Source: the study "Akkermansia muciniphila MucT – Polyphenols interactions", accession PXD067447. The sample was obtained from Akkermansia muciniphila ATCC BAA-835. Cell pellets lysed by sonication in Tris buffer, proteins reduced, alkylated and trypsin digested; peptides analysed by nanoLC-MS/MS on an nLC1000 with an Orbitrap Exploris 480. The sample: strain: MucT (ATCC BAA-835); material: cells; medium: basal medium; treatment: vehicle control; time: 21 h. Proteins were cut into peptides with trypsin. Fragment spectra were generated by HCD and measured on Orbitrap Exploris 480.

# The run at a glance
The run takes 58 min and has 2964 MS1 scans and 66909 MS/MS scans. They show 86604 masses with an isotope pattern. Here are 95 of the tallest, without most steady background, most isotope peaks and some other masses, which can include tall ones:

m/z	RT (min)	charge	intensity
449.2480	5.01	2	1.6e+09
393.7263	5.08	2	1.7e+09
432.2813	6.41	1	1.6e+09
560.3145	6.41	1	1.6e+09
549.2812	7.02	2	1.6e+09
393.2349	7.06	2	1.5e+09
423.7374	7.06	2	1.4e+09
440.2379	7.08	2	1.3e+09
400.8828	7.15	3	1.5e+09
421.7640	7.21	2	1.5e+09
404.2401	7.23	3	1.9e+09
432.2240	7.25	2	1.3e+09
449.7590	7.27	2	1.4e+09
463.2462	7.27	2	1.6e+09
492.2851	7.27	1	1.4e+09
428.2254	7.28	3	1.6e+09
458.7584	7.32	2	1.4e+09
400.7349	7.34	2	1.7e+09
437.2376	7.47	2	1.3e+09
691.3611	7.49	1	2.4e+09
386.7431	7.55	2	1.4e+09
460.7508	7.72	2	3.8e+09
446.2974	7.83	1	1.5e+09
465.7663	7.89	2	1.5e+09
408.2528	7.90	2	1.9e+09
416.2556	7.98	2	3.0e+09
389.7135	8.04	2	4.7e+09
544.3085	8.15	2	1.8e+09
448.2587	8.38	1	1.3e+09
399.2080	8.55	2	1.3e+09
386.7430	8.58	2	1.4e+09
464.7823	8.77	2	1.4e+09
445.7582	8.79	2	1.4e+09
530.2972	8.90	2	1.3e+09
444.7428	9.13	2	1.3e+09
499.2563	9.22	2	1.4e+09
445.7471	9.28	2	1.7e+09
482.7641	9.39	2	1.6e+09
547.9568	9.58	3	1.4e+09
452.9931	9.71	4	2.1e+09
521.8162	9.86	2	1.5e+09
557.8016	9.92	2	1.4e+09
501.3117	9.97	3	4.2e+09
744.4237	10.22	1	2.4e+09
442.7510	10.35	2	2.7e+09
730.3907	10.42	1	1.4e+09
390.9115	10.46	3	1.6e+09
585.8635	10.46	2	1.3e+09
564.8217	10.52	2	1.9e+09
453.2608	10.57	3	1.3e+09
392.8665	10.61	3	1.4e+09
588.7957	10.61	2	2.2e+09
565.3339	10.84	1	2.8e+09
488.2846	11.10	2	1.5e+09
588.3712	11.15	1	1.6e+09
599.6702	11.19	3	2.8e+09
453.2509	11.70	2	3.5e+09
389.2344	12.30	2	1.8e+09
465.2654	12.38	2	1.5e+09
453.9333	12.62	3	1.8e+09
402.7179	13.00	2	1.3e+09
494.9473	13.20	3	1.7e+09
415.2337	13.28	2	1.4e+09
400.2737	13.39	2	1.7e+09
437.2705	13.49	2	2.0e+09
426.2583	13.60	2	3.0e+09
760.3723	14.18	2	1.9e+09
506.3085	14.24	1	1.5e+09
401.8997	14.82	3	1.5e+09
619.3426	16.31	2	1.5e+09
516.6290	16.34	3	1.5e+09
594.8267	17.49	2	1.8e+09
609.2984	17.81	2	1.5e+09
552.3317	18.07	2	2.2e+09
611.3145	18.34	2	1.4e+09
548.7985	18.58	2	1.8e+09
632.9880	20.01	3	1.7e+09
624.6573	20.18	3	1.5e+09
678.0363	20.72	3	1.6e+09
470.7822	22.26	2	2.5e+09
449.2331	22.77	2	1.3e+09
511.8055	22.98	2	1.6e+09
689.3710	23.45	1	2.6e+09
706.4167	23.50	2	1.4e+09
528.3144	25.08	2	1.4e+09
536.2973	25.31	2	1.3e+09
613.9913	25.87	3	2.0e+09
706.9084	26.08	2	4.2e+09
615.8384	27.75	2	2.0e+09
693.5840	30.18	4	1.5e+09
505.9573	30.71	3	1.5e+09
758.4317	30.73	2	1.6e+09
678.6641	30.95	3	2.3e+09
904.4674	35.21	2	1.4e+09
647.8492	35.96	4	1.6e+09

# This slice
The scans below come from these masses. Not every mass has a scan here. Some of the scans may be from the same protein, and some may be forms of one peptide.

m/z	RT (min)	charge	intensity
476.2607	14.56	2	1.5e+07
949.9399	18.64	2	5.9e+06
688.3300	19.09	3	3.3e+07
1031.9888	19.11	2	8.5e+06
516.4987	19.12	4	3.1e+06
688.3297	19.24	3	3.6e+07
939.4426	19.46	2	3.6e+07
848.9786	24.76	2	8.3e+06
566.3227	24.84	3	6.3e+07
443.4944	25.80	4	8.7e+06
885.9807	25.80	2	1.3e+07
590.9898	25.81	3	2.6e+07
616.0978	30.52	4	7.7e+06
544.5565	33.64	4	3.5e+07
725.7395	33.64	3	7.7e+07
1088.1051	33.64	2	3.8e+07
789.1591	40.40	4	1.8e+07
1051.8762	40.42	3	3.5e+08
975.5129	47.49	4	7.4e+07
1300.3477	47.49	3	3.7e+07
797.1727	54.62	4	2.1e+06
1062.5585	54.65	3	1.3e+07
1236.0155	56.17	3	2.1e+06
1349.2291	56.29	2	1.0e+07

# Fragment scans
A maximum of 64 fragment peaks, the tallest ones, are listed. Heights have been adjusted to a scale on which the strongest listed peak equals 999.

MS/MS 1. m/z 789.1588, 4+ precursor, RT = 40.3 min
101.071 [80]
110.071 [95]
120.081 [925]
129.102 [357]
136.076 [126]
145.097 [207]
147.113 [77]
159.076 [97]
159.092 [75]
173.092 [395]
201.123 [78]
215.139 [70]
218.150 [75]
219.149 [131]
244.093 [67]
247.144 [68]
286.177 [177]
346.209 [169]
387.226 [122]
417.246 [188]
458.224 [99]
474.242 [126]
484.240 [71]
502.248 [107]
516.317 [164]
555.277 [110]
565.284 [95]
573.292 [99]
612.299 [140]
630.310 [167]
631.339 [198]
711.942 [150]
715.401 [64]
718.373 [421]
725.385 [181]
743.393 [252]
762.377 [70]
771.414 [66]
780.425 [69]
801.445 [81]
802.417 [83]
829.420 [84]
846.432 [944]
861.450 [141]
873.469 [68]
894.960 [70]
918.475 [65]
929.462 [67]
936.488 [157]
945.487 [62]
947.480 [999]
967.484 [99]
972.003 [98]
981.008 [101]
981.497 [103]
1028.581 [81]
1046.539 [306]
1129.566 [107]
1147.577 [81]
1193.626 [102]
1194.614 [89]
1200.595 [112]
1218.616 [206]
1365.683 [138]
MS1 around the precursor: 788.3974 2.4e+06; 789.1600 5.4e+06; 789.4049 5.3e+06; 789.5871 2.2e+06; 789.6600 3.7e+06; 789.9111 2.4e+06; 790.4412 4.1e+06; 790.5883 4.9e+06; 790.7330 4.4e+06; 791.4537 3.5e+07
Possible identities:
1. TALTDAGLPDIGEHLVGQTAFVTGASDVAGAAK 99%
Protein: Large ribosomal subunit protein uL10 (rplJ, B2UQY4)
Fragment ions: 101.071 immonium Q | 110.071 immonium H | 120.081 immonium F | 129.102 y1-H2O | 145.097 y3 2+ | 147.113 y1 | 159.076 int(TG) | 173.092 b2 | 201.123 y2-NH3 | 215.139 int(LT) | 218.150 y2 | 219.149 int(FV-CO) | 244.093 int(DAG) | 247.144 int(FV) | 286.177 b3 | 346.209 y4 | 387.226 b4 | 417.246 y5 | 474.242 y11 2+ | 484.240 b5-H2O | 502.248 b5 | 516.317 y6 | 555.277 b6-H2O | 573.292 b6 | 612.299 b7-H2O | 630.310 b7 | 631.339 y7 | 715.401 a8 | 718.373 y8 | 725.385 b8-H2O | 743.393 b8 | 771.414 y9-H2O | 802.417 b16 2+ | 829.420 y10-NH3 | 846.432 y10 | 873.469 y19-NH3 2+ | 894.960 b18 2+ | 929.462 y11-H2O | 936.488 b19-H2O 2+ | 945.487 b19 2+ | 947.480 y11 | 972.003 b20-H2O 2+ | 981.008 b20 2+ | 1046.539 y12 | 1193.626 y13 | 1218.616 b25 2+ | 1365.683 y15

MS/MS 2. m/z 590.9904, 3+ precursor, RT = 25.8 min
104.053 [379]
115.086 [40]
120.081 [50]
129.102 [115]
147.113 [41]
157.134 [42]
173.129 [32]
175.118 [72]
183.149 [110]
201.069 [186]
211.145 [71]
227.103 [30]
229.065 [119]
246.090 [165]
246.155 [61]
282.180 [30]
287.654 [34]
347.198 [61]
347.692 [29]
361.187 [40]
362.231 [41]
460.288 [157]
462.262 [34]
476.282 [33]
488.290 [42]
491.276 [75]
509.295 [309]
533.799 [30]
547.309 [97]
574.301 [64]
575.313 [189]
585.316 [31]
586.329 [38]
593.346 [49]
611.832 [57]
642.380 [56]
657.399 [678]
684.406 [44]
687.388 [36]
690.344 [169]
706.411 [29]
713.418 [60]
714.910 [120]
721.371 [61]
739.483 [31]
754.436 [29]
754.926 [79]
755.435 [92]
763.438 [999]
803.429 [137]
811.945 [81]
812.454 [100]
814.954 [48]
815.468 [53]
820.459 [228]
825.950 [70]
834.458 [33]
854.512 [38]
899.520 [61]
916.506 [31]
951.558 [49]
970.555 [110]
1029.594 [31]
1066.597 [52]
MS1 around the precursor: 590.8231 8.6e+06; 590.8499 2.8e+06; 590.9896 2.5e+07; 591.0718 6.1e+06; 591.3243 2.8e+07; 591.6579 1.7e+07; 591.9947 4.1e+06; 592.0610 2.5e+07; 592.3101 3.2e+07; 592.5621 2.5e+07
Possible identities:
1. MNPDKRIIIDDLTAR 99%
Protein: Large ribosomal subunit protein uL10 (rplJ, B2UQY4)
Fragment ions: 104.053 immonium M | 175.118 y1 | 229.065 b2-NH3 | 246.090 b2 | 246.155 y2 | 347.198 y3 | 460.288 y4 | 509.295 y13 3+ | 547.309 y14 3+ | 575.313 y5 | 585.316 p-NH3 3+ | 593.346 y10 2+ | 657.399 y11 2+ | 690.344 y6 | 714.910 y12 2+ | 754.436 y13-H2O 2+ | 754.926 y13-NH3 2+ | 763.438 y13 2+ | 803.429 y7 | 811.945 y14-NH3 2+ | 812.454 y14-NH3 2+ iso1 | 820.459 y14 2+ | 916.506 y8 | 1029.594 y9

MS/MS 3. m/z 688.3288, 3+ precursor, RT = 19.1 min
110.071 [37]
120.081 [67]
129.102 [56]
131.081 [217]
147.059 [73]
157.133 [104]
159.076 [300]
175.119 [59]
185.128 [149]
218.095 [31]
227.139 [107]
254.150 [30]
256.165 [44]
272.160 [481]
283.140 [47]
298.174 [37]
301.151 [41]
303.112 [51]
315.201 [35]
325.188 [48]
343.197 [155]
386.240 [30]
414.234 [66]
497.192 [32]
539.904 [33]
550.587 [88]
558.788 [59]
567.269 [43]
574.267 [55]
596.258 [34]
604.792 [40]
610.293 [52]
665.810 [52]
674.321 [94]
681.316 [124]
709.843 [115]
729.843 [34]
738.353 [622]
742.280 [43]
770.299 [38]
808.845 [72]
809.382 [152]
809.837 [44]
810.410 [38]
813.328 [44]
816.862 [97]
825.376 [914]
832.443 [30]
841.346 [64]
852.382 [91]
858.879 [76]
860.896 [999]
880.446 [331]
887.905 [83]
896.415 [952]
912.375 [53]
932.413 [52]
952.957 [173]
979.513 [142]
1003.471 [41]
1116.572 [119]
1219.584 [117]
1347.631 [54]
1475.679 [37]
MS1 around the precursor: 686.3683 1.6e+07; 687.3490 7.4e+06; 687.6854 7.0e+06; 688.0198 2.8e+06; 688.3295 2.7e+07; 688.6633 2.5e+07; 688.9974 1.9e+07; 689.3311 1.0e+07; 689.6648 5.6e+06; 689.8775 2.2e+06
Possible identities:
1. SALAAC(+71.04)GAQCHVAKNNFMR 90%
Protein: Large ribosomal subunit protein uL10 (rplJ, B2UQY4)
Fragment ions: 110.071 immonium H | 120.081 immonium F | 131.081 a2 | 157.133 int(AL-CO) | 159.076 b2 | 175.119 y1 | 185.128 int(AL) | 254.150 b3-H2O | 256.165 int(ALA) | 272.160 b3 | 303.112 int(AC(+71.04)G) | 315.201 a4 | 325.188 b4-H2O | 343.197 b4 | 386.240 a5 | 414.234 b5 | 558.788 y9 2+ | 567.269 y4 | 610.293 y10 2+ | 665.810 y11-NH3 2+ | 674.321 y11 2+ | 681.316 y5 | 709.843 y12 2+ | 729.843 y13-NH3 2+ | 738.353 y13 2+ | 816.862 y14-NH3 2+ | 825.376 y14 2+ | 852.382 y15-NH3 2+ | 860.896 y15 2+ | 880.446 y7 | 887.905 y16-NH3 2+ | 896.415 y16 2+ | 952.957 y17 2+ | 979.513 y8 | 1116.572 y9 | 1219.584 y10 | 1347.631 y11

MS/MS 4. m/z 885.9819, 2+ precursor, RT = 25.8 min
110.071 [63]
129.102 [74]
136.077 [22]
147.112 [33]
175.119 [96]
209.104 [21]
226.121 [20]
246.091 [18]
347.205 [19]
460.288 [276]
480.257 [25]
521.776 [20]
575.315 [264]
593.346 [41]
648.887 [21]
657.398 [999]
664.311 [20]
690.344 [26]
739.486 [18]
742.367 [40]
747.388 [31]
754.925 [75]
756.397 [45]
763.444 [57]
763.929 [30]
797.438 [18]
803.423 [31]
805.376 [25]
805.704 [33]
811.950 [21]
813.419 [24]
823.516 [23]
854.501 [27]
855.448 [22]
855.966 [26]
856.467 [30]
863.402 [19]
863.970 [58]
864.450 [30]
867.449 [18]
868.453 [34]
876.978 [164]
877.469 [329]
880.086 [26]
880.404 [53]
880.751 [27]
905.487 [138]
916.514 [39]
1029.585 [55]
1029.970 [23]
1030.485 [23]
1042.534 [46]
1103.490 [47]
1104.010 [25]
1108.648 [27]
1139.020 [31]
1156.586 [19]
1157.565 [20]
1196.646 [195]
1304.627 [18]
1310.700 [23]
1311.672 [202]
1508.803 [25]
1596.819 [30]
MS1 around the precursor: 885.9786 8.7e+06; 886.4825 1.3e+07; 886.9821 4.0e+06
The same neutral mass as scan 2, in a different charge state and at about the same time. The peaks in common include scan 2's y5, y6, y7, y8, y9, y10 2+, y11 2+ and y13 2+.
Possible identities:
1. MNPDKRIIIDDLTAR 99%
Protein: Large ribosomal subunit protein uL10 (rplJ, B2UQY4)
Fragment ions: 175.119 y1 | 246.091 b2 | 347.205 y3 | 460.288 y4 | 575.315 y5 | 593.346 y10 2+ | 648.887 y11-NH3 2+ | 657.398 y11 2+ | 690.344 y6 | 742.367 b6 | 754.925 y13-NH3 2+ | 763.444 y13 2+ | 803.423 y7 | 811.950 y14-NH3 2+ | 855.448 b7 | 876.978 p-H2O 2+ | 877.469 p-NH3 2+ | 916.514 y8 | 1029.585 y9 | 1196.646 b10 | 1311.672 b11 | 1508.803 b13-NH3 | 1596.819 b14

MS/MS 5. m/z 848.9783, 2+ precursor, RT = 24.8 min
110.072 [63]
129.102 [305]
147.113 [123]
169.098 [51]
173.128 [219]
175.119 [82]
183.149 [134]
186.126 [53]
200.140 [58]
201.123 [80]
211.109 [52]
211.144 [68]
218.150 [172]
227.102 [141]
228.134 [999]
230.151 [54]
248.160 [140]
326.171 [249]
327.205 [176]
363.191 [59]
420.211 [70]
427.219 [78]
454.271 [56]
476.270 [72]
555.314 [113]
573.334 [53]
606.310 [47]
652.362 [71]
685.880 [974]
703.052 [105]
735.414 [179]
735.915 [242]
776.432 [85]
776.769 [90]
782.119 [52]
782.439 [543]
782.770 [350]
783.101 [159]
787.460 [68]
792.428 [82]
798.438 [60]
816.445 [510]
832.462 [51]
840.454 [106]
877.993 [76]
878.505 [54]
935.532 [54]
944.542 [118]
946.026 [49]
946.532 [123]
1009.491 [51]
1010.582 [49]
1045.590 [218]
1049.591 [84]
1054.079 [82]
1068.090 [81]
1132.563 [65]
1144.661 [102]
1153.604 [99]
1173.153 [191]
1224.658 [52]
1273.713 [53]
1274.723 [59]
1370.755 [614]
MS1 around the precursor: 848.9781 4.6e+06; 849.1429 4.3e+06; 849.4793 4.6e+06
Possible identities:
1. INVPEVTKPLSVSDAK 99%
Protein: Regulatory protein, FmdB family (Amuc_0556, B2UP24)
Fragment ions: 129.102 y1-H2O | 147.113 y1 | 183.149 int(PL-CO) | 200.140 a2 | 201.123 y2-NH3 | 211.109 b2-NH3 | 211.144 int(PL) | 218.150 y2 | 227.102 int(PE) | 228.134 b2 | 230.151 int(TK) | 326.171 int(VPE) | 327.205 b3 | 420.211 y4 | 427.219 int(PEVT) | 555.314 int(PEVTK) | 606.310 y6 | 652.362 b6 | 685.880 y13 2+ | 735.414 y14 2+ | 735.915 y14 2+ iso1 | 792.428 y15 2+ | 798.438 y8-H2O | 816.445 y8 | 944.542 y9 | 1045.590 y10 | 1144.661 y11 | 1273.713 y12 | 1274.723 y12 iso1 | 1370.755 y13

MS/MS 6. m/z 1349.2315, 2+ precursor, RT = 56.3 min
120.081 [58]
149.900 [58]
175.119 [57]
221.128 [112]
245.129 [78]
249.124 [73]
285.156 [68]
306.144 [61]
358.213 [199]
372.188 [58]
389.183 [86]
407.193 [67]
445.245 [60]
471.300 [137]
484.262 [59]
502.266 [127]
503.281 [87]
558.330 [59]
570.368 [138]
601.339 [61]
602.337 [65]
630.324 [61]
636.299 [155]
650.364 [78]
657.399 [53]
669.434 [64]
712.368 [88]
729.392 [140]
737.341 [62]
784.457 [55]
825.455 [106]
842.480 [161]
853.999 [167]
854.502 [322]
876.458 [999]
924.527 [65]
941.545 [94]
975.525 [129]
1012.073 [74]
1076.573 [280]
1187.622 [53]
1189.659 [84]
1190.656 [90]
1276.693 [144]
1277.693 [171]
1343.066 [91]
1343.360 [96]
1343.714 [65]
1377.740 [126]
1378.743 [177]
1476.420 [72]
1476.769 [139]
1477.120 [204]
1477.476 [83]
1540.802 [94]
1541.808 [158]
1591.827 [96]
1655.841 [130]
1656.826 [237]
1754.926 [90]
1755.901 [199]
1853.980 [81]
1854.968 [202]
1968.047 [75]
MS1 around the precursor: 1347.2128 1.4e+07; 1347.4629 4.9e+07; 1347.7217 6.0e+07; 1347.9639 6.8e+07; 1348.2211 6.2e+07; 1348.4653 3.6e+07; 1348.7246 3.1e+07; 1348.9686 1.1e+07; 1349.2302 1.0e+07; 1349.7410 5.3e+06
Possible identities:
1. VNASPFLIVVDYTSITVPEFTNLR via the M+2 peak 99%
Protein: Large ribosomal subunit protein uL10 (rplJ, B2UQY4)
Fragment ions: 120.081 immonium F | 175.119 y1 | 285.156 b3 | 358.213 int(PFL) | 372.188 b4 | 445.245 int(SPFL) | 471.300 int(PFLI) | 570.368 int(PFLIV) | 650.364 y5 | 669.434 int(PFLIVV) | 712.368 b7-NH3 | 729.392 b7 | 825.455 b8-NH3 | 842.480 b8 | 876.458 y7 | 924.527 b9-NH3 | 941.545 b9 | 975.525 y8 | 1076.573 y9 | 1189.659 y10 | 1190.656 y10 iso1 | 1276.693 y11 | 1277.693 y11 iso1 | 1377.740 y12 | 1378.743 y12 iso1 | 1540.802 y13 | 1541.808 y13 iso1 | 1655.841 y14 | 1853.980 y16 | 1854.968 y16 iso1

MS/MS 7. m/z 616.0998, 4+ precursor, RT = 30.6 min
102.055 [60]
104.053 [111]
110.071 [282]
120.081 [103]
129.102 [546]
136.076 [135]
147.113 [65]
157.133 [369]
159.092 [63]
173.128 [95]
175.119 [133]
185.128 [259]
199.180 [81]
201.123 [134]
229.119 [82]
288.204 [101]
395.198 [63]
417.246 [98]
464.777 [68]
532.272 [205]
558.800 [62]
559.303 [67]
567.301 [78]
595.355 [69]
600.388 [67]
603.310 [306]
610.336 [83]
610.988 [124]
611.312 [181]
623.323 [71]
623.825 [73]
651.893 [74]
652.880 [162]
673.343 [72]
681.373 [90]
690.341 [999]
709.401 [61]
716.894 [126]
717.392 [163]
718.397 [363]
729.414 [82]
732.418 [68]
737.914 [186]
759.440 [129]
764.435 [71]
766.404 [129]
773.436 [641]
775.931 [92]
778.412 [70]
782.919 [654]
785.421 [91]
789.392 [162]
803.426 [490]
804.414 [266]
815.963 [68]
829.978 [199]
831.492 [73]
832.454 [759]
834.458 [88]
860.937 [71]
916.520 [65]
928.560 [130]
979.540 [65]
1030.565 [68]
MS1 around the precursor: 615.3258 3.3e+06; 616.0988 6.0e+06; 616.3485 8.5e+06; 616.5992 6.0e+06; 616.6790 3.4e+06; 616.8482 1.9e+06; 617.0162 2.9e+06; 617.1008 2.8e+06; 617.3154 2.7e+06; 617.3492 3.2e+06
Possible identities:
1. ASKKAEYKVAILDGAILSADEIR 99%
Protein: Large ribosomal subunit protein uL10 (rplJ, B2UQY4)
Fragment ions: 102.055 immonium E | 136.076 immonium Y | 175.119 y1 | 288.204 y2 | 417.246 y3 | 532.272 y4 | 595.355 b11 2+ | 603.310 y5 | 651.893 b12 2+ | 690.341 y6 | 709.401 b13 2+ | 729.414 b14-NH3 2+ | 737.914 b14 2+ | 764.435 b15-H2O 2+ | 773.436 b15 2+ | 778.412 b7 | 785.421 y7-H2O | 803.426 y7 | 829.978 b16 2+ | 916.520 y8 | 979.540 y18-H2O 2+

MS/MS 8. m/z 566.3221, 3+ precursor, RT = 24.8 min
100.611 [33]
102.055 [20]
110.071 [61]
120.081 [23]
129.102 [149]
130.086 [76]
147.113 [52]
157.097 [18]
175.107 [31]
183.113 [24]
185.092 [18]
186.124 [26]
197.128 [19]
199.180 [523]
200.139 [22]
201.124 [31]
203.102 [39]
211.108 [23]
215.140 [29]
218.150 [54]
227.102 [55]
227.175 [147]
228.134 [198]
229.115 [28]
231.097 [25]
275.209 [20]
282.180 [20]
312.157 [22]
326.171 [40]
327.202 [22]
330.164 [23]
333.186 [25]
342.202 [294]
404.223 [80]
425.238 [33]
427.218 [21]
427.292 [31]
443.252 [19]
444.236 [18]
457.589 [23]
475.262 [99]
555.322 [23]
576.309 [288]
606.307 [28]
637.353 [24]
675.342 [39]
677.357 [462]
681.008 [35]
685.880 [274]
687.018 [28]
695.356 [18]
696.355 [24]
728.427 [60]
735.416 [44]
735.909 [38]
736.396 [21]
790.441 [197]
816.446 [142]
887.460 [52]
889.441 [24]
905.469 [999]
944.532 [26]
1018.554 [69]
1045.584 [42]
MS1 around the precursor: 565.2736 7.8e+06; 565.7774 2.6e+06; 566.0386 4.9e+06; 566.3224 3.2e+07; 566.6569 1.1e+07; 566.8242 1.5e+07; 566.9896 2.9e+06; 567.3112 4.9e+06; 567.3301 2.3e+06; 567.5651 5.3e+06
The same neutral mass as scan 5, in a different charge state and at about the same time. Shared peaks include scan 5's y1, y2, y6, y8, y9, y10, y13 2+ and y14 2+.
Possible identities:
1. INVPEVTKPLSVSDAK 99%
Protein: Regulatory protein, FmdB family (Amuc_0556, B2UP24)
Fragment ions: 102.055 immonium E | 129.102 y1-H2O | 130.086 y1-NH3 | 147.113 y1 | 200.139 a2 | 201.124 y2-NH3 | 211.108 b2-NH3 | 218.150 y2 | 228.134 b2 | 312.157 int(EVT-H2O) | 326.171 int(VPE) | 327.202 b3 | 330.164 int(EVT) | 425.238 int(VPEV) | 427.218 int(PEVT) | 457.589 y13 3+ | 606.307 y6 | 637.353 y12 2+ | 685.880 y13 2+ | 735.416 y14 2+ | 816.446 y8 | 944.532 y9 | 1045.584 y10

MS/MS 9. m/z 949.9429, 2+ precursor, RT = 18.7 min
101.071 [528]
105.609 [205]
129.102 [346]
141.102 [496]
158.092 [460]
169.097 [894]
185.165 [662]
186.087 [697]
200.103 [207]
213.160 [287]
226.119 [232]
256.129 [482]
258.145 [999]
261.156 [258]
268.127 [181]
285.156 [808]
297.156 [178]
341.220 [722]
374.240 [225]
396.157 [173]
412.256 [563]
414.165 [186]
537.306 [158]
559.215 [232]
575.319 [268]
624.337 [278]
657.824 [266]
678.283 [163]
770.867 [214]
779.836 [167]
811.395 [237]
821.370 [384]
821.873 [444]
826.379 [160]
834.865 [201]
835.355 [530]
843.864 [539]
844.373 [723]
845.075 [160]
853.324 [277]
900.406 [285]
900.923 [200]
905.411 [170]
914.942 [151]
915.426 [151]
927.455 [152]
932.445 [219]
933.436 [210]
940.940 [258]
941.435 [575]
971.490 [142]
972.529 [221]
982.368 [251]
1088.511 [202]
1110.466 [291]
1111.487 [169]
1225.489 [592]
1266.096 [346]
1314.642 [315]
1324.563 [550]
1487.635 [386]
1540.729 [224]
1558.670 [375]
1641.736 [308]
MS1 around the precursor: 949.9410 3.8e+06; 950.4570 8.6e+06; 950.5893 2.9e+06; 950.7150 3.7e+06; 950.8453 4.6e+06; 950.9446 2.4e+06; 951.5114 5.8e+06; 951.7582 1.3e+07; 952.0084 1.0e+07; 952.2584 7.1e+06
Possible identities:
1. VIQAYVDKENGGSEEPAA with a sodium ion in place of a proton (+21.982 Da) (unlocalised) 90%
Protein: Large ribosomal subunit protein uL10 (rplJ, B2UQY4)
Fragment ions: 101.071 immonium Q | 141.102 int(PA-CO) | 169.097 int(PA) | 185.165 a2 | 200.103 int(QA) | 213.160 b2 | 258.145 y3 | 341.220 b3 | 412.256 b4 | 575.319 b5 | 779.836 y15 2+ | 821.370 b15 2+ | 821.873 b15 2+ iso1 | 834.865 y16-H2O 2+ | 835.355 y16-NH3 2+ | 843.864 y16 2+ | 844.373 y16 2+ iso1 | 853.324 y9 | 900.406 y17 2+ | 905.411 b17 2+ | 940.940 p-H2O 2+ | 941.435 p-NH3 2+ | 982.368 y10 | 1110.466 y11 | 1225.489 y12 | 1324.563 y13 | 1487.635 y14 | 1558.670 y15 | 1641.736 b15

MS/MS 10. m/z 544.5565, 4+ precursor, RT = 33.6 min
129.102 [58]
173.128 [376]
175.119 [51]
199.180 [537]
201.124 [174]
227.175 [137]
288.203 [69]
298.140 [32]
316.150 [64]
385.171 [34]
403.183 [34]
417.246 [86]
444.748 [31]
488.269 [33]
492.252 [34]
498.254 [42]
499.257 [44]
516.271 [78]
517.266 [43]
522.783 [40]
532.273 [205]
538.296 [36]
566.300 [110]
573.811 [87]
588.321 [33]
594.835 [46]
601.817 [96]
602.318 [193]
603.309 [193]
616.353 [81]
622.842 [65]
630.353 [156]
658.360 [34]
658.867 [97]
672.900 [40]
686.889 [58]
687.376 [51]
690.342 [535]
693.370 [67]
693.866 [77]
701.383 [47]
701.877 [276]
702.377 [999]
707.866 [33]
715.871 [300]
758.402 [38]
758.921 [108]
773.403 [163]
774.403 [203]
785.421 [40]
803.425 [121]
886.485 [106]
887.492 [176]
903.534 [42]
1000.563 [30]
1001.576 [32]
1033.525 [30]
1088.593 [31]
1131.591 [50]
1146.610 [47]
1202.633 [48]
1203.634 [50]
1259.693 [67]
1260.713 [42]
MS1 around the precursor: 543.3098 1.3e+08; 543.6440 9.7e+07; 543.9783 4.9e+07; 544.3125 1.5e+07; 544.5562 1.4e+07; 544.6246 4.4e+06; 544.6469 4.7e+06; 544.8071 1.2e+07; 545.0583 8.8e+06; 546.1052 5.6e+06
Compared with scan 7, the neutral mass is about 286.17 Da lighter. Recurring here: that scan's y1, y2, y3, y4, y5, y6 and y7. Shifted by that mass, divided by the ion's charge: scan 7's b14 2+ to 594.835 (b11 2+ here), b15 2+ to 630.353 (b12 2+ here), b16 2+ to 686.889 (b13 2+ here).
Possible identities:
1. KAEYKVAILDGAILSADEIR 99%
Protein: Large ribosomal subunit protein uL10 (rplJ, B2UQY4)
Fragment ions: 173.128 int(LS-CO) | 175.119 y1 | 199.180 int(IL-CO) | 201.124 int(LS) | 227.175 int(IL) | 288.203 y2 | 417.246 y3 | 522.783 y10 2+ | 532.273 y4 | 594.835 b11 2+ | 603.309 y5 | 616.353 y17 3+ | 630.353 b12 2+ | 686.889 b13 2+ | 690.342 y6 | 702.377 b6-NH3 | 785.421 y7-H2O | 803.425 y7 | 903.534 b8 | 1259.693 b12

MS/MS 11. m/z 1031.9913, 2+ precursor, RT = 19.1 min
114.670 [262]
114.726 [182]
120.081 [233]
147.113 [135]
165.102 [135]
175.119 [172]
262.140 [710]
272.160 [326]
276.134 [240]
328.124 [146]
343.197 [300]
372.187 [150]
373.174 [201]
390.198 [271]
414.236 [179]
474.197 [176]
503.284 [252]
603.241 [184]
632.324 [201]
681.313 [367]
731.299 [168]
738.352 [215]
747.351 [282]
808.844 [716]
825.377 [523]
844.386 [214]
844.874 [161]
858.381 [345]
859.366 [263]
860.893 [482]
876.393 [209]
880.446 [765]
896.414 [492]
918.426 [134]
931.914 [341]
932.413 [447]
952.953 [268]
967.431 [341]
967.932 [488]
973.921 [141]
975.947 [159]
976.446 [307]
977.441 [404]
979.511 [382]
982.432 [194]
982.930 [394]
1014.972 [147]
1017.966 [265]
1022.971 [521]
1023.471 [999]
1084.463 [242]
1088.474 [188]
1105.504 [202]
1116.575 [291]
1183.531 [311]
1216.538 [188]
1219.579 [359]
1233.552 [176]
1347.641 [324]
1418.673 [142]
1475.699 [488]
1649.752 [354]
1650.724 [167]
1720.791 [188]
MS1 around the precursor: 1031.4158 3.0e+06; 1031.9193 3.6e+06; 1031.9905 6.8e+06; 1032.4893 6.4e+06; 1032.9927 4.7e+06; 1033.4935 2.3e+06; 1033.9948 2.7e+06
Same neutral mass as scan 3, in a different charge state and at about the same time. Shared peaks include that scan's y9, y10, y11, y13 2+, y14 2+, y15 2+, y16 2+ and y17 2+.
Possible identities:
1. SALAAC(+71.04)GAQCHVAKNNFMR 90%
Protein: Large ribosomal subunit protein uL10 (rplJ, B2UQY4)
Fragment ions: 120.081 immonium F | 175.119 y1 | 272.160 b3 | 343.197 b4 | 414.236 b5 | 681.313 y5 | 738.352 y13 2+ | 825.377 y14 2+ | 860.893 y15 2+ | 880.446 y7 | 896.414 y16 2+ | 952.953 y17 2+ | 979.511 y8 | 1023.471 p-NH3 2+ | 1084.463 b11 | 1116.575 y9 | 1183.531 b12 | 1219.579 y10 | 1347.641 y11 | 1418.673 y12 | 1475.699 y13 | 1649.752 y14 | 1720.791 y15

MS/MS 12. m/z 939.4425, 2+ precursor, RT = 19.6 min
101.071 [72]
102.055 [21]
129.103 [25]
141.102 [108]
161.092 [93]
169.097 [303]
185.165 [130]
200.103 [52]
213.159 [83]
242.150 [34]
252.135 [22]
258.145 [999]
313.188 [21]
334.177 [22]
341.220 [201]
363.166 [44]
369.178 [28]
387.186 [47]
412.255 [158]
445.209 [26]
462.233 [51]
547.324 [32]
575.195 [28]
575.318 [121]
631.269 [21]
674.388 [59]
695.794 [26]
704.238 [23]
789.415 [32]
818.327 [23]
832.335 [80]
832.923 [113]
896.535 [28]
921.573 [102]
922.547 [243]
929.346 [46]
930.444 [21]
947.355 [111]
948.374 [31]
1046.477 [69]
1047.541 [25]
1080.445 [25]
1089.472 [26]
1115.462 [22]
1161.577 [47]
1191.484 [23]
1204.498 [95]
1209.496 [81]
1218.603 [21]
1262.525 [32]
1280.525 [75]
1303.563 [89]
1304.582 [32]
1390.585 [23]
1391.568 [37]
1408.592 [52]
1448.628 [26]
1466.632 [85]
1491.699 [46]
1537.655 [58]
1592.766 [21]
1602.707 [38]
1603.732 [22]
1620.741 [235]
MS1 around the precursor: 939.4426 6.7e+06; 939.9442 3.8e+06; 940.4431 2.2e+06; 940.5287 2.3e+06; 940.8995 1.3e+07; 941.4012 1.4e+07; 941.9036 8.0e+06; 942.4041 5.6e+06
Compared with scan 9, this peptide measures about 21.00 Da lighter. Recurring here: that scan's b2, b3, b4, b5 and y3. Shifted by that mass: that scan's b15 to 1620.741, y9 to 832.335, y11 to 1089.472, y12 to 1204.498, y13 to 1303.563.
Possible identities:
1. VIQAYVDKEN(+0.98)GGSEEPAA 95%
Protein: Large ribosomal subunit protein uL10 (rplJ, B2UQY4)
Fragment ions: 101.071 immonium Q | 102.055 immonium E | 141.102 int(PA-CO) | 161.092 y2 | 169.097 int(PA) | 185.165 a2 | 200.103 int(QA) | 213.159 b2 | 242.150 int(IQ) | 258.145 y3 | 313.188 int(IQA) | 334.177 int(AYV) | 341.220 b3 | 363.166 int(QAY) | 369.178 y4-H2O | 387.186 y4 | 412.255 b4 | 462.233 int(QAYV) | 547.324 a5 | 575.318 b5 | 674.388 b6 | 789.415 b7 | 832.335 y9 | 930.444 p-H2O 2+ | 1089.472 y11 | 1161.577 b10 | 1204.498 y12 | 1218.603 b11 | 1303.563 y13 | 1448.628 y14-H2O | 1466.632 y14 | 1491.699 b14 | 1537.655 y15 | 1603.732 b15-NH3 | 1620.741 b15

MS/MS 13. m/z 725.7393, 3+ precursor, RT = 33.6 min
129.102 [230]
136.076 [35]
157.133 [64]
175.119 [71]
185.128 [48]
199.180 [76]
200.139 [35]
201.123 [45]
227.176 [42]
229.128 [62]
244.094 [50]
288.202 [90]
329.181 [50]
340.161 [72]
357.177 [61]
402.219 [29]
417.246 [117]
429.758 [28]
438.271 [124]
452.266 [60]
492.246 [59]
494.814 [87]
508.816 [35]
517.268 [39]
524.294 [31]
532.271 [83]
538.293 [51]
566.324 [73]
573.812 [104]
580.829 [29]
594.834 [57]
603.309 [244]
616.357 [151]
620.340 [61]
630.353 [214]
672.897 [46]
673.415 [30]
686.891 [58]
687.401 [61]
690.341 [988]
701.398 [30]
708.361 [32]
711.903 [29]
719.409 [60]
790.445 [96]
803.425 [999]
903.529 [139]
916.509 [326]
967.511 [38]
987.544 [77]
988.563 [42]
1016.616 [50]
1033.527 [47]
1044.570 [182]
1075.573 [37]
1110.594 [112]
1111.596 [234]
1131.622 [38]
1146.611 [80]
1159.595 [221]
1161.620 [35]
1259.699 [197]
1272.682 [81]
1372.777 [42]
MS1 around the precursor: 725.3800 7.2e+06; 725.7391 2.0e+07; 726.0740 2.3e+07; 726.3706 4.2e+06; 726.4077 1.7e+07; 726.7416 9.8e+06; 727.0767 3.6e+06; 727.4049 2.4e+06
Same neutral mass as scan 10, in a different charge state and at about the same time. Shared peaks include that scan's b13 2+, y1, y2, y3, y4, y5, y6 and y7.
Possible identities:
1. KAEYKVAILDGAILSADEIR 99%
Protein: Large ribosomal subunit protein uL10 (rplJ, B2UQY4)
Fragment ions: 136.076 immonium Y | 157.133 int(AI-CO) | 175.119 y1 | 185.128 int(AI) | 199.180 int(IL-CO) | 200.139 b2 | 201.123 int(LS) | 227.176 int(IL) | 244.094 int(DGA) | 288.202 y2 | 329.181 b3 | 357.177 int(LDGA) | 402.219 y7 2+ | 417.246 y3 | 452.266 b8 2+ | 492.246 b4 | 508.816 b9 2+ | 532.271 y4 | 566.324 b10 2+ | 594.834 b11 2+ | 603.309 y5 | 620.340 b5 | 630.353 b12 2+ | 686.891 b13 2+ | 690.341 y6 | 701.398 b6-H2O | 719.409 b6 | 790.445 b7 | 803.425 y7 | 903.529 b8 | 916.509 y8 | 987.544 y9 | 1016.616 b9 | 1044.570 y10 | 1159.595 y11 | 1259.699 b12 | 1272.682 y12 | 1372.777 b13

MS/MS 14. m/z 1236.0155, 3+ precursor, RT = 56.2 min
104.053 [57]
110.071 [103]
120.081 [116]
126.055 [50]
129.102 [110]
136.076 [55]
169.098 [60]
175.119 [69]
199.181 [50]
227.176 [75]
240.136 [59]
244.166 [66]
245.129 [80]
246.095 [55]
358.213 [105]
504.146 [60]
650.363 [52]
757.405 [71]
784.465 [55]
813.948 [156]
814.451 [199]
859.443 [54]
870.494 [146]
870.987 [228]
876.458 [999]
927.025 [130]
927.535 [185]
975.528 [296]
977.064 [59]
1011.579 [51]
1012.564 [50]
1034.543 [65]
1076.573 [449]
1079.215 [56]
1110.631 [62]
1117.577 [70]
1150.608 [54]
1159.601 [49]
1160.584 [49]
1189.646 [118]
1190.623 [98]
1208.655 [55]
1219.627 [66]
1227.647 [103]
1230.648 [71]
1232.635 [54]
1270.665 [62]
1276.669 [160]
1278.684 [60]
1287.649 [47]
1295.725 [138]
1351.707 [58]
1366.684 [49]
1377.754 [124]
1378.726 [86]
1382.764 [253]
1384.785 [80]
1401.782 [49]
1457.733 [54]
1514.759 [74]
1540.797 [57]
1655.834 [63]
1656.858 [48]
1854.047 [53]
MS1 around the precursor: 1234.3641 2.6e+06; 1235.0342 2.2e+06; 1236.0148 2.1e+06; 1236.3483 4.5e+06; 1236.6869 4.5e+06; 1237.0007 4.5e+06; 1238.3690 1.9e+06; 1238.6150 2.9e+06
Possible identities:
1. IIIDDLTARVNASPFLIVVDYTSITVPEFTNLR 99%
Protein: Large ribosomal subunit protein uL10 (rplJ, B2UQY4)
Fragment ions: 120.081 immonium F | 136.076 immonium Y | 175.119 y1 | 199.181 a2 | 227.176 b2 | 245.129 int(PF) | 358.213 int(PFL) | 650.363 y5 | 813.948 b15 2+ | 814.451 b15 2+ iso1 | 859.443 y7-NH3 | 870.494 b16 2+ | 876.458 y7 | 927.025 b17 2+ | 975.528 y8 | 1011.579 b9 | 1076.573 y9 | 1110.631 b10 | 1189.646 y10 | 1276.669 y11 | 1278.684 b12-NH3 | 1295.725 b12 | 1377.754 y12 | 1382.764 b13 | 1540.797 y13 | 1655.834 y14

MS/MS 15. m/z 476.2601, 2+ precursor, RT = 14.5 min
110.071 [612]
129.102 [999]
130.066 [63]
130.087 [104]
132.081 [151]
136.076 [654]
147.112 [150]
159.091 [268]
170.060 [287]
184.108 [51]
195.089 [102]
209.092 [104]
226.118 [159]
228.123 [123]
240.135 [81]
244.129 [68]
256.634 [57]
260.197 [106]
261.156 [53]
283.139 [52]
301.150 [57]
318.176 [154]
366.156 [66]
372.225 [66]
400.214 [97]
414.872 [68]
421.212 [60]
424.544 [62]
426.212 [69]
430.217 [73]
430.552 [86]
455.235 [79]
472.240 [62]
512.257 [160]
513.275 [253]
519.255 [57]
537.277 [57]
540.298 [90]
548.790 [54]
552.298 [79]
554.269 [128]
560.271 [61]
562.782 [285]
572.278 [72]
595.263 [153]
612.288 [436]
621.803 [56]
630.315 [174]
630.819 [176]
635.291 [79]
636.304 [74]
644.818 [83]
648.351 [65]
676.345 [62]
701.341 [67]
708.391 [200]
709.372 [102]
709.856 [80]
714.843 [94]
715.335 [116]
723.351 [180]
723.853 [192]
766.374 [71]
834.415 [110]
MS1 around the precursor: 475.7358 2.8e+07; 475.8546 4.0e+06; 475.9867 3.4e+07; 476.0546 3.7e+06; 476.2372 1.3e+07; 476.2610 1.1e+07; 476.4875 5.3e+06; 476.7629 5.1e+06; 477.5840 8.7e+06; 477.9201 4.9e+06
Possible identities:
1. DKGVYEKL 98%
Protein: Regulatory protein, FmdB family (Amuc_0556, B2UP24)
Fragment ions: 136.076 immonium Y | 226.118 b2-H2O | 244.129 b2 | 260.197 y2 | 283.139 b3-H2O | 301.150 b3 | 372.225 a4 | 400.214 b4 | 552.298 y4 | 708.391 y6
Another precursor seems to contribute: WGRPDLRENYTGHGNK (4+, m/z 475.74): 147.112 y1 | 261.156 y2 | 318.176 y3 | 455.235 y4 | 512.257 y5 | 612.288 b5

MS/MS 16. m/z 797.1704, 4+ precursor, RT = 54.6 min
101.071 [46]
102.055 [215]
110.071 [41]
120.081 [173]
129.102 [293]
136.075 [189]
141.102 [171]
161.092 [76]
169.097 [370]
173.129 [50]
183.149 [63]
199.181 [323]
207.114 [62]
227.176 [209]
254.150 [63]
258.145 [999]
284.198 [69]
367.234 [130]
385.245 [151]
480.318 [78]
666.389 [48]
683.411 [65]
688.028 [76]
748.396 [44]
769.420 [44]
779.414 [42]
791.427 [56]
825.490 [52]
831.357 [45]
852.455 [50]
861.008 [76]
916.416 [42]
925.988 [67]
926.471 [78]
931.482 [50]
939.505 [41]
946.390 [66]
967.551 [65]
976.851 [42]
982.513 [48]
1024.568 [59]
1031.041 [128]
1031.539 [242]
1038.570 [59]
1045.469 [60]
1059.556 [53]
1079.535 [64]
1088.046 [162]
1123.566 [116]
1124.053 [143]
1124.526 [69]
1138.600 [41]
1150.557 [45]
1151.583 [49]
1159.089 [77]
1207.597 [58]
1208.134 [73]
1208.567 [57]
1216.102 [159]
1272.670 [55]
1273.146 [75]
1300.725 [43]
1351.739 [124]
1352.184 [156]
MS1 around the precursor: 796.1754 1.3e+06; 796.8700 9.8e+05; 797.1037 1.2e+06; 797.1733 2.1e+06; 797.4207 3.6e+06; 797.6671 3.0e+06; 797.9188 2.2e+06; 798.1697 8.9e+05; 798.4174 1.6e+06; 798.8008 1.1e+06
Possible identities:
1. LLGTINAAGSALARVIQAYVDKENGGSEEPAA 90%
Protein: Large ribosomal subunit protein uL10 (rplJ, B2UQY4)
Fragment ions: 101.071 immonium Q | 102.055 immonium E | 136.075 immonium Y | 161.092 y2 | 199.181 a2 | 227.176 b2 | 258.145 y3 | 284.198 b3 | 367.234 b4-H2O | 385.245 b4 | 480.318 b5-H2O | 666.389 b7-NH3 | 683.411 b7 | 825.490 b17 2+ | 831.357 y9 | 861.008 b18 2+ | 976.851 b29 3+ | 1207.597 y24-H2O 2+

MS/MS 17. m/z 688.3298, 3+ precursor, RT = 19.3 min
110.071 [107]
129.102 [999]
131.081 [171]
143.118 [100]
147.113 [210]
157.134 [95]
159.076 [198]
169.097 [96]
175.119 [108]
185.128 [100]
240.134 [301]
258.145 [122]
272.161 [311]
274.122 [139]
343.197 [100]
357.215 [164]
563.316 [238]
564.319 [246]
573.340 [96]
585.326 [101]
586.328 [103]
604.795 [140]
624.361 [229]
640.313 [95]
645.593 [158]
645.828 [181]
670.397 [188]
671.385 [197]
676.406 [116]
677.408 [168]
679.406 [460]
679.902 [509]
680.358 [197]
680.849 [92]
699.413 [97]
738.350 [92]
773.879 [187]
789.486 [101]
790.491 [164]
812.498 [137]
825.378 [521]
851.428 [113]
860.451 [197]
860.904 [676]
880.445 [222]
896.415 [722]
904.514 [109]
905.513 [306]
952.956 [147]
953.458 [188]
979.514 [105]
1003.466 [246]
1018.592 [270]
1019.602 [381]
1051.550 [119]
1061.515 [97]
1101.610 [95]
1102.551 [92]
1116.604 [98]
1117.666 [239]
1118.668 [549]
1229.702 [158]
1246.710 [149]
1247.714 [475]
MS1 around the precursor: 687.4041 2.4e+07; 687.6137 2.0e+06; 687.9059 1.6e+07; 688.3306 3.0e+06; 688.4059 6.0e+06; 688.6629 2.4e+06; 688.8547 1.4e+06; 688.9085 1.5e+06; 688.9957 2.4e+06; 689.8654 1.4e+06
Possible identities:
1. SALAACGAQC(+71.04)HVAKNNFMR 35%
Protein: Large ribosomal subunit protein uL10 (rplJ, B2UQY4), if the peptide is right
Fragment ions: 110.071 immonium H | 131.081 a2 | 159.076 b2 | 175.119 y1 | 272.161 b3 | 343.197 b4 | 773.879 y13 2+ | 825.378 y14 2+ | 880.445 y7 | 896.415 y16 2+ | 952.956 y17 2+ | 953.458 y17 2+ iso1 | 979.514 y8

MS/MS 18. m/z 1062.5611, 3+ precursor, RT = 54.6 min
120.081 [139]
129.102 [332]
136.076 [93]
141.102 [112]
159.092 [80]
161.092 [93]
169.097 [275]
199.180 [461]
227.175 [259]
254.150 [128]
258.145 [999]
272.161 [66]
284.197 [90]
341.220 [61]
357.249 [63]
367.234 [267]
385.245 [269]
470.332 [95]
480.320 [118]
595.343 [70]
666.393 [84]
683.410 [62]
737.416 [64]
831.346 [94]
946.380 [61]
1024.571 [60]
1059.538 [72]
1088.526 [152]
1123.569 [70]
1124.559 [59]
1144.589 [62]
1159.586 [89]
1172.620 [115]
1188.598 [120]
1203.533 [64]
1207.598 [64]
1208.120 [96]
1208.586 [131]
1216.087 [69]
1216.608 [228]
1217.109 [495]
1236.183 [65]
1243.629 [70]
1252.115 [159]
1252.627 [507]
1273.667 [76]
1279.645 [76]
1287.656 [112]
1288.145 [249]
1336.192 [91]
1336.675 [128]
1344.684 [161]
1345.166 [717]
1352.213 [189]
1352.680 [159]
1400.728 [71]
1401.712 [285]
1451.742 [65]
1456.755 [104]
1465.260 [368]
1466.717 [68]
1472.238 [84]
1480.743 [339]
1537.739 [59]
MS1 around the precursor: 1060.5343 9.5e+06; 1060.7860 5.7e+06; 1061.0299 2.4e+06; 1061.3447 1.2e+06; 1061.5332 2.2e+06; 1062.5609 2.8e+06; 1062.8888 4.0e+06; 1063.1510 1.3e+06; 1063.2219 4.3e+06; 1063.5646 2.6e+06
The same neutral mass as scan 16, at another charge and at about the same time. The peaks in common include that scan's b2, b3, b4, b7, y2, y3 and y9.
Possible identities:
1. LLGTINAAGSALARVIQAYVDKENGGSEEPAA 90%
Protein: Large ribosomal subunit protein uL10 (rplJ, B2UQY4)
Fragment ions: 136.076 immonium Y | 161.092 y2 | 199.180 a2 | 227.175 b2 | 254.150 int(LGT-H2O) | 258.145 y3 | 272.161 int(LGT) | 284.197 b3 | 341.220 int(VIQ) | 357.249 a4 | 367.234 b4-H2O | 385.245 b4 | 480.320 b5-H2O | 595.343 b6-NH3 | 666.393 b7-NH3 | 683.410 b7 | 737.416 b8-NH3 | 831.346 y9 | 1144.589 y22 2+ | 1203.533 y12 | 1207.598 y24-H2O 2+ | 1216.608 y24 2+ | 1217.109 y24 2+ iso1 | 1243.629 y25-NH3 2+ | 1252.115 y25 2+ | 1287.656 y26 2+ | 1344.684 y27 2+ | 1451.742 y29 2+

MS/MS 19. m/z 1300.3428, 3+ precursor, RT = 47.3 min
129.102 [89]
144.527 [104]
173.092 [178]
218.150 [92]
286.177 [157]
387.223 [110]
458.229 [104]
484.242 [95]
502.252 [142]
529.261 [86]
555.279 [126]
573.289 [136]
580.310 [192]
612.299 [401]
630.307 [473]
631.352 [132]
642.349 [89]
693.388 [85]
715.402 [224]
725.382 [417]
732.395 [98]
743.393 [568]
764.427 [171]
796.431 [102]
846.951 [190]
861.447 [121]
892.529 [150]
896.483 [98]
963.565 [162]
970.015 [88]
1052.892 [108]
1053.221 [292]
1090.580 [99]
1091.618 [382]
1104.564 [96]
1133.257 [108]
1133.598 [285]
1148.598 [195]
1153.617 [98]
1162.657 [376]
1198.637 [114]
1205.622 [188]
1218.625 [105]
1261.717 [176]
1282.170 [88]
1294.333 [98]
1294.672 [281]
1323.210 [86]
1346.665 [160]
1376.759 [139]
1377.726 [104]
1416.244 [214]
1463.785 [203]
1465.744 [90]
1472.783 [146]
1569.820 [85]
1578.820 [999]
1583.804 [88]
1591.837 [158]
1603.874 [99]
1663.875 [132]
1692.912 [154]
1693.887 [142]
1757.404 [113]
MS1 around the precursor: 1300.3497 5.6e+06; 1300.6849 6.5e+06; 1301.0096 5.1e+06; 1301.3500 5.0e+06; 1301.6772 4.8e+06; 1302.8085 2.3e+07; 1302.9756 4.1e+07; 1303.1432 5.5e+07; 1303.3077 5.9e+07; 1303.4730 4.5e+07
Against scan 1, this peptide measures about 745.40 Da heavier. The peaks in common include that scan's b3, b4, b5, b6, b7, b8, b25 2+ and y2. Shifted by that mass: scan 1's y1 to 892.529 (y8 here), y4 to 1091.618 (y11 here), y5 to 1162.657 (y12 here), y6 to 1261.717 (y13 here), y7 to 1376.759 (y14 here).
Possible identities:
1. TALTDAGLPDIGEHLVGQTAFVTGASDVAGAAKAINTFAK 99%
Protein: Large ribosomal subunit protein uL10 (rplJ, B2UQY4)
Fragment ions: 129.102 y1-H2O | 173.092 b2 | 218.150 y2 | 286.177 b3 | 387.223 b4 | 484.242 b5-H2O | 502.252 b5 | 555.279 b6-H2O | 573.289 b6 | 580.310 y5 | 612.299 b7-H2O | 630.307 b7 | 693.388 y6 | 715.402 a8 | 725.382 b8-H2O | 732.395 y15 2+ | 743.393 b8 | 764.427 y7 | 796.431 y17 2+ | 846.951 y18 2+ | 892.529 y8 | 896.483 y19 2+ | 963.565 y9 | 970.015 y20 2+ | 1091.618 y11 | 1148.598 y24 2+ | 1162.657 y12 | 1218.625 b25 2+ | 1261.717 y13 | 1294.333 p-H2O 3+ | 1294.672 p-NH3 3+ | 1323.210 y27 2+ | 1376.759 y14 | 1416.244 y29 2+ | 1463.785 y15 | 1472.783 y30 2+ | 1569.820 y32-H2O 2+ | 1578.820 y32 2+ | 1591.837 y17 | 1663.875 y34 2+ | 1692.912 y18

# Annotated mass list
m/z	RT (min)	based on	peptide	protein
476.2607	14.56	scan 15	DKGVYEKL	Regulatory protein, FmdB family (B2UP24)
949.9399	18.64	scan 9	VIQAYVDKENGGSEEPAA, carrying a sodium ion in place of a proton (+21.982 Da) at an undetermined site	rplJ
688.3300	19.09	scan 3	SALAAC(+71.04)GAQCHVAKNNFMR	rplJ
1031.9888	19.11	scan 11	SALAAC(+71.04)GAQCHVAKNNFMR	rplJ
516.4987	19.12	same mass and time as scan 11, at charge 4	SALAAC(+71.04)GAQCHVAKNNFMR	rplJ
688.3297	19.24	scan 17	SALAACGAQC(+71.04)HVAKNNFMR (only a guess)	rplJ, if the peptide is right
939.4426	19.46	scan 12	VIQAYVDKEN(+0.98)GGSEEPAA	rplJ
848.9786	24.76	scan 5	INVPEVTKPLSVSDAK	Regulatory protein, FmdB family (B2UP24)
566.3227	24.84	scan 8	INVPEVTKPLSVSDAK	Regulatory protein, FmdB family (B2UP24)
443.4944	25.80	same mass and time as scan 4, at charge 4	MNPDKRIIIDDLTAR	rplJ
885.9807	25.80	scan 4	MNPDKRIIIDDLTAR	rplJ
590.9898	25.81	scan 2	MNPDKRIIIDDLTAR	rplJ
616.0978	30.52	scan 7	ASKKAEYKVAILDGAILSADEIR	rplJ
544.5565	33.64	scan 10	KAEYKVAILDGAILSADEIR	rplJ
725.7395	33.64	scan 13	KAEYKVAILDGAILSADEIR	rplJ
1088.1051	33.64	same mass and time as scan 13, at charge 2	KAEYKVAILDGAILSADEIR	rplJ
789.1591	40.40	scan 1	TALTDAGLPDIGEHLVGQTAFVTGASDVAGAAK	rplJ
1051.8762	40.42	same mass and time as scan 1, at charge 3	TALTDAGLPDIGEHLVGQTAFVTGASDVAGAAK	rplJ
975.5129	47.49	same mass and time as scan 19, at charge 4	TALTDAGLPDIGEHLVGQTAFVTGASDVAGAAKAINTFAK	rplJ
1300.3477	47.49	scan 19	TALTDAGLPDIGEHLVGQTAFVTGASDVAGAAKAINTFAK	rplJ
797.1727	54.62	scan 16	LLGTINAAGSALARVIQAYVDKENGGSEEPAA	rplJ
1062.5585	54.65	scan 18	LLGTINAAGSALARVIQAYVDKENGGSEEPAA	rplJ
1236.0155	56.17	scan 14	IIIDDLTARVNASPFLIVVDYTSITVPEFTNLR	rplJ
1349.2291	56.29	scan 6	VNASPFLIVVDYTSITVPEFTNLR via the M+2 peak	rplJ

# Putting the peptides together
- Scans 1, 2, 3, 4, 6, 7, 9, 10, 11, 12, 13, 14, 16, 18 and 19: 10 peptides of Large ribosomal subunit protein uL10 (rplJ, B2UQY4). These scans cover residues 1-121 and 136-167 of its 167 residues. Scan 17 may belong here too.
- Scans 5, 8 and 15: 2 peptides of Regulatory protein, FmdB family (Amuc_0556, B2UP24). These scans cover residues 53-68 and 79-86 of its 86 residues.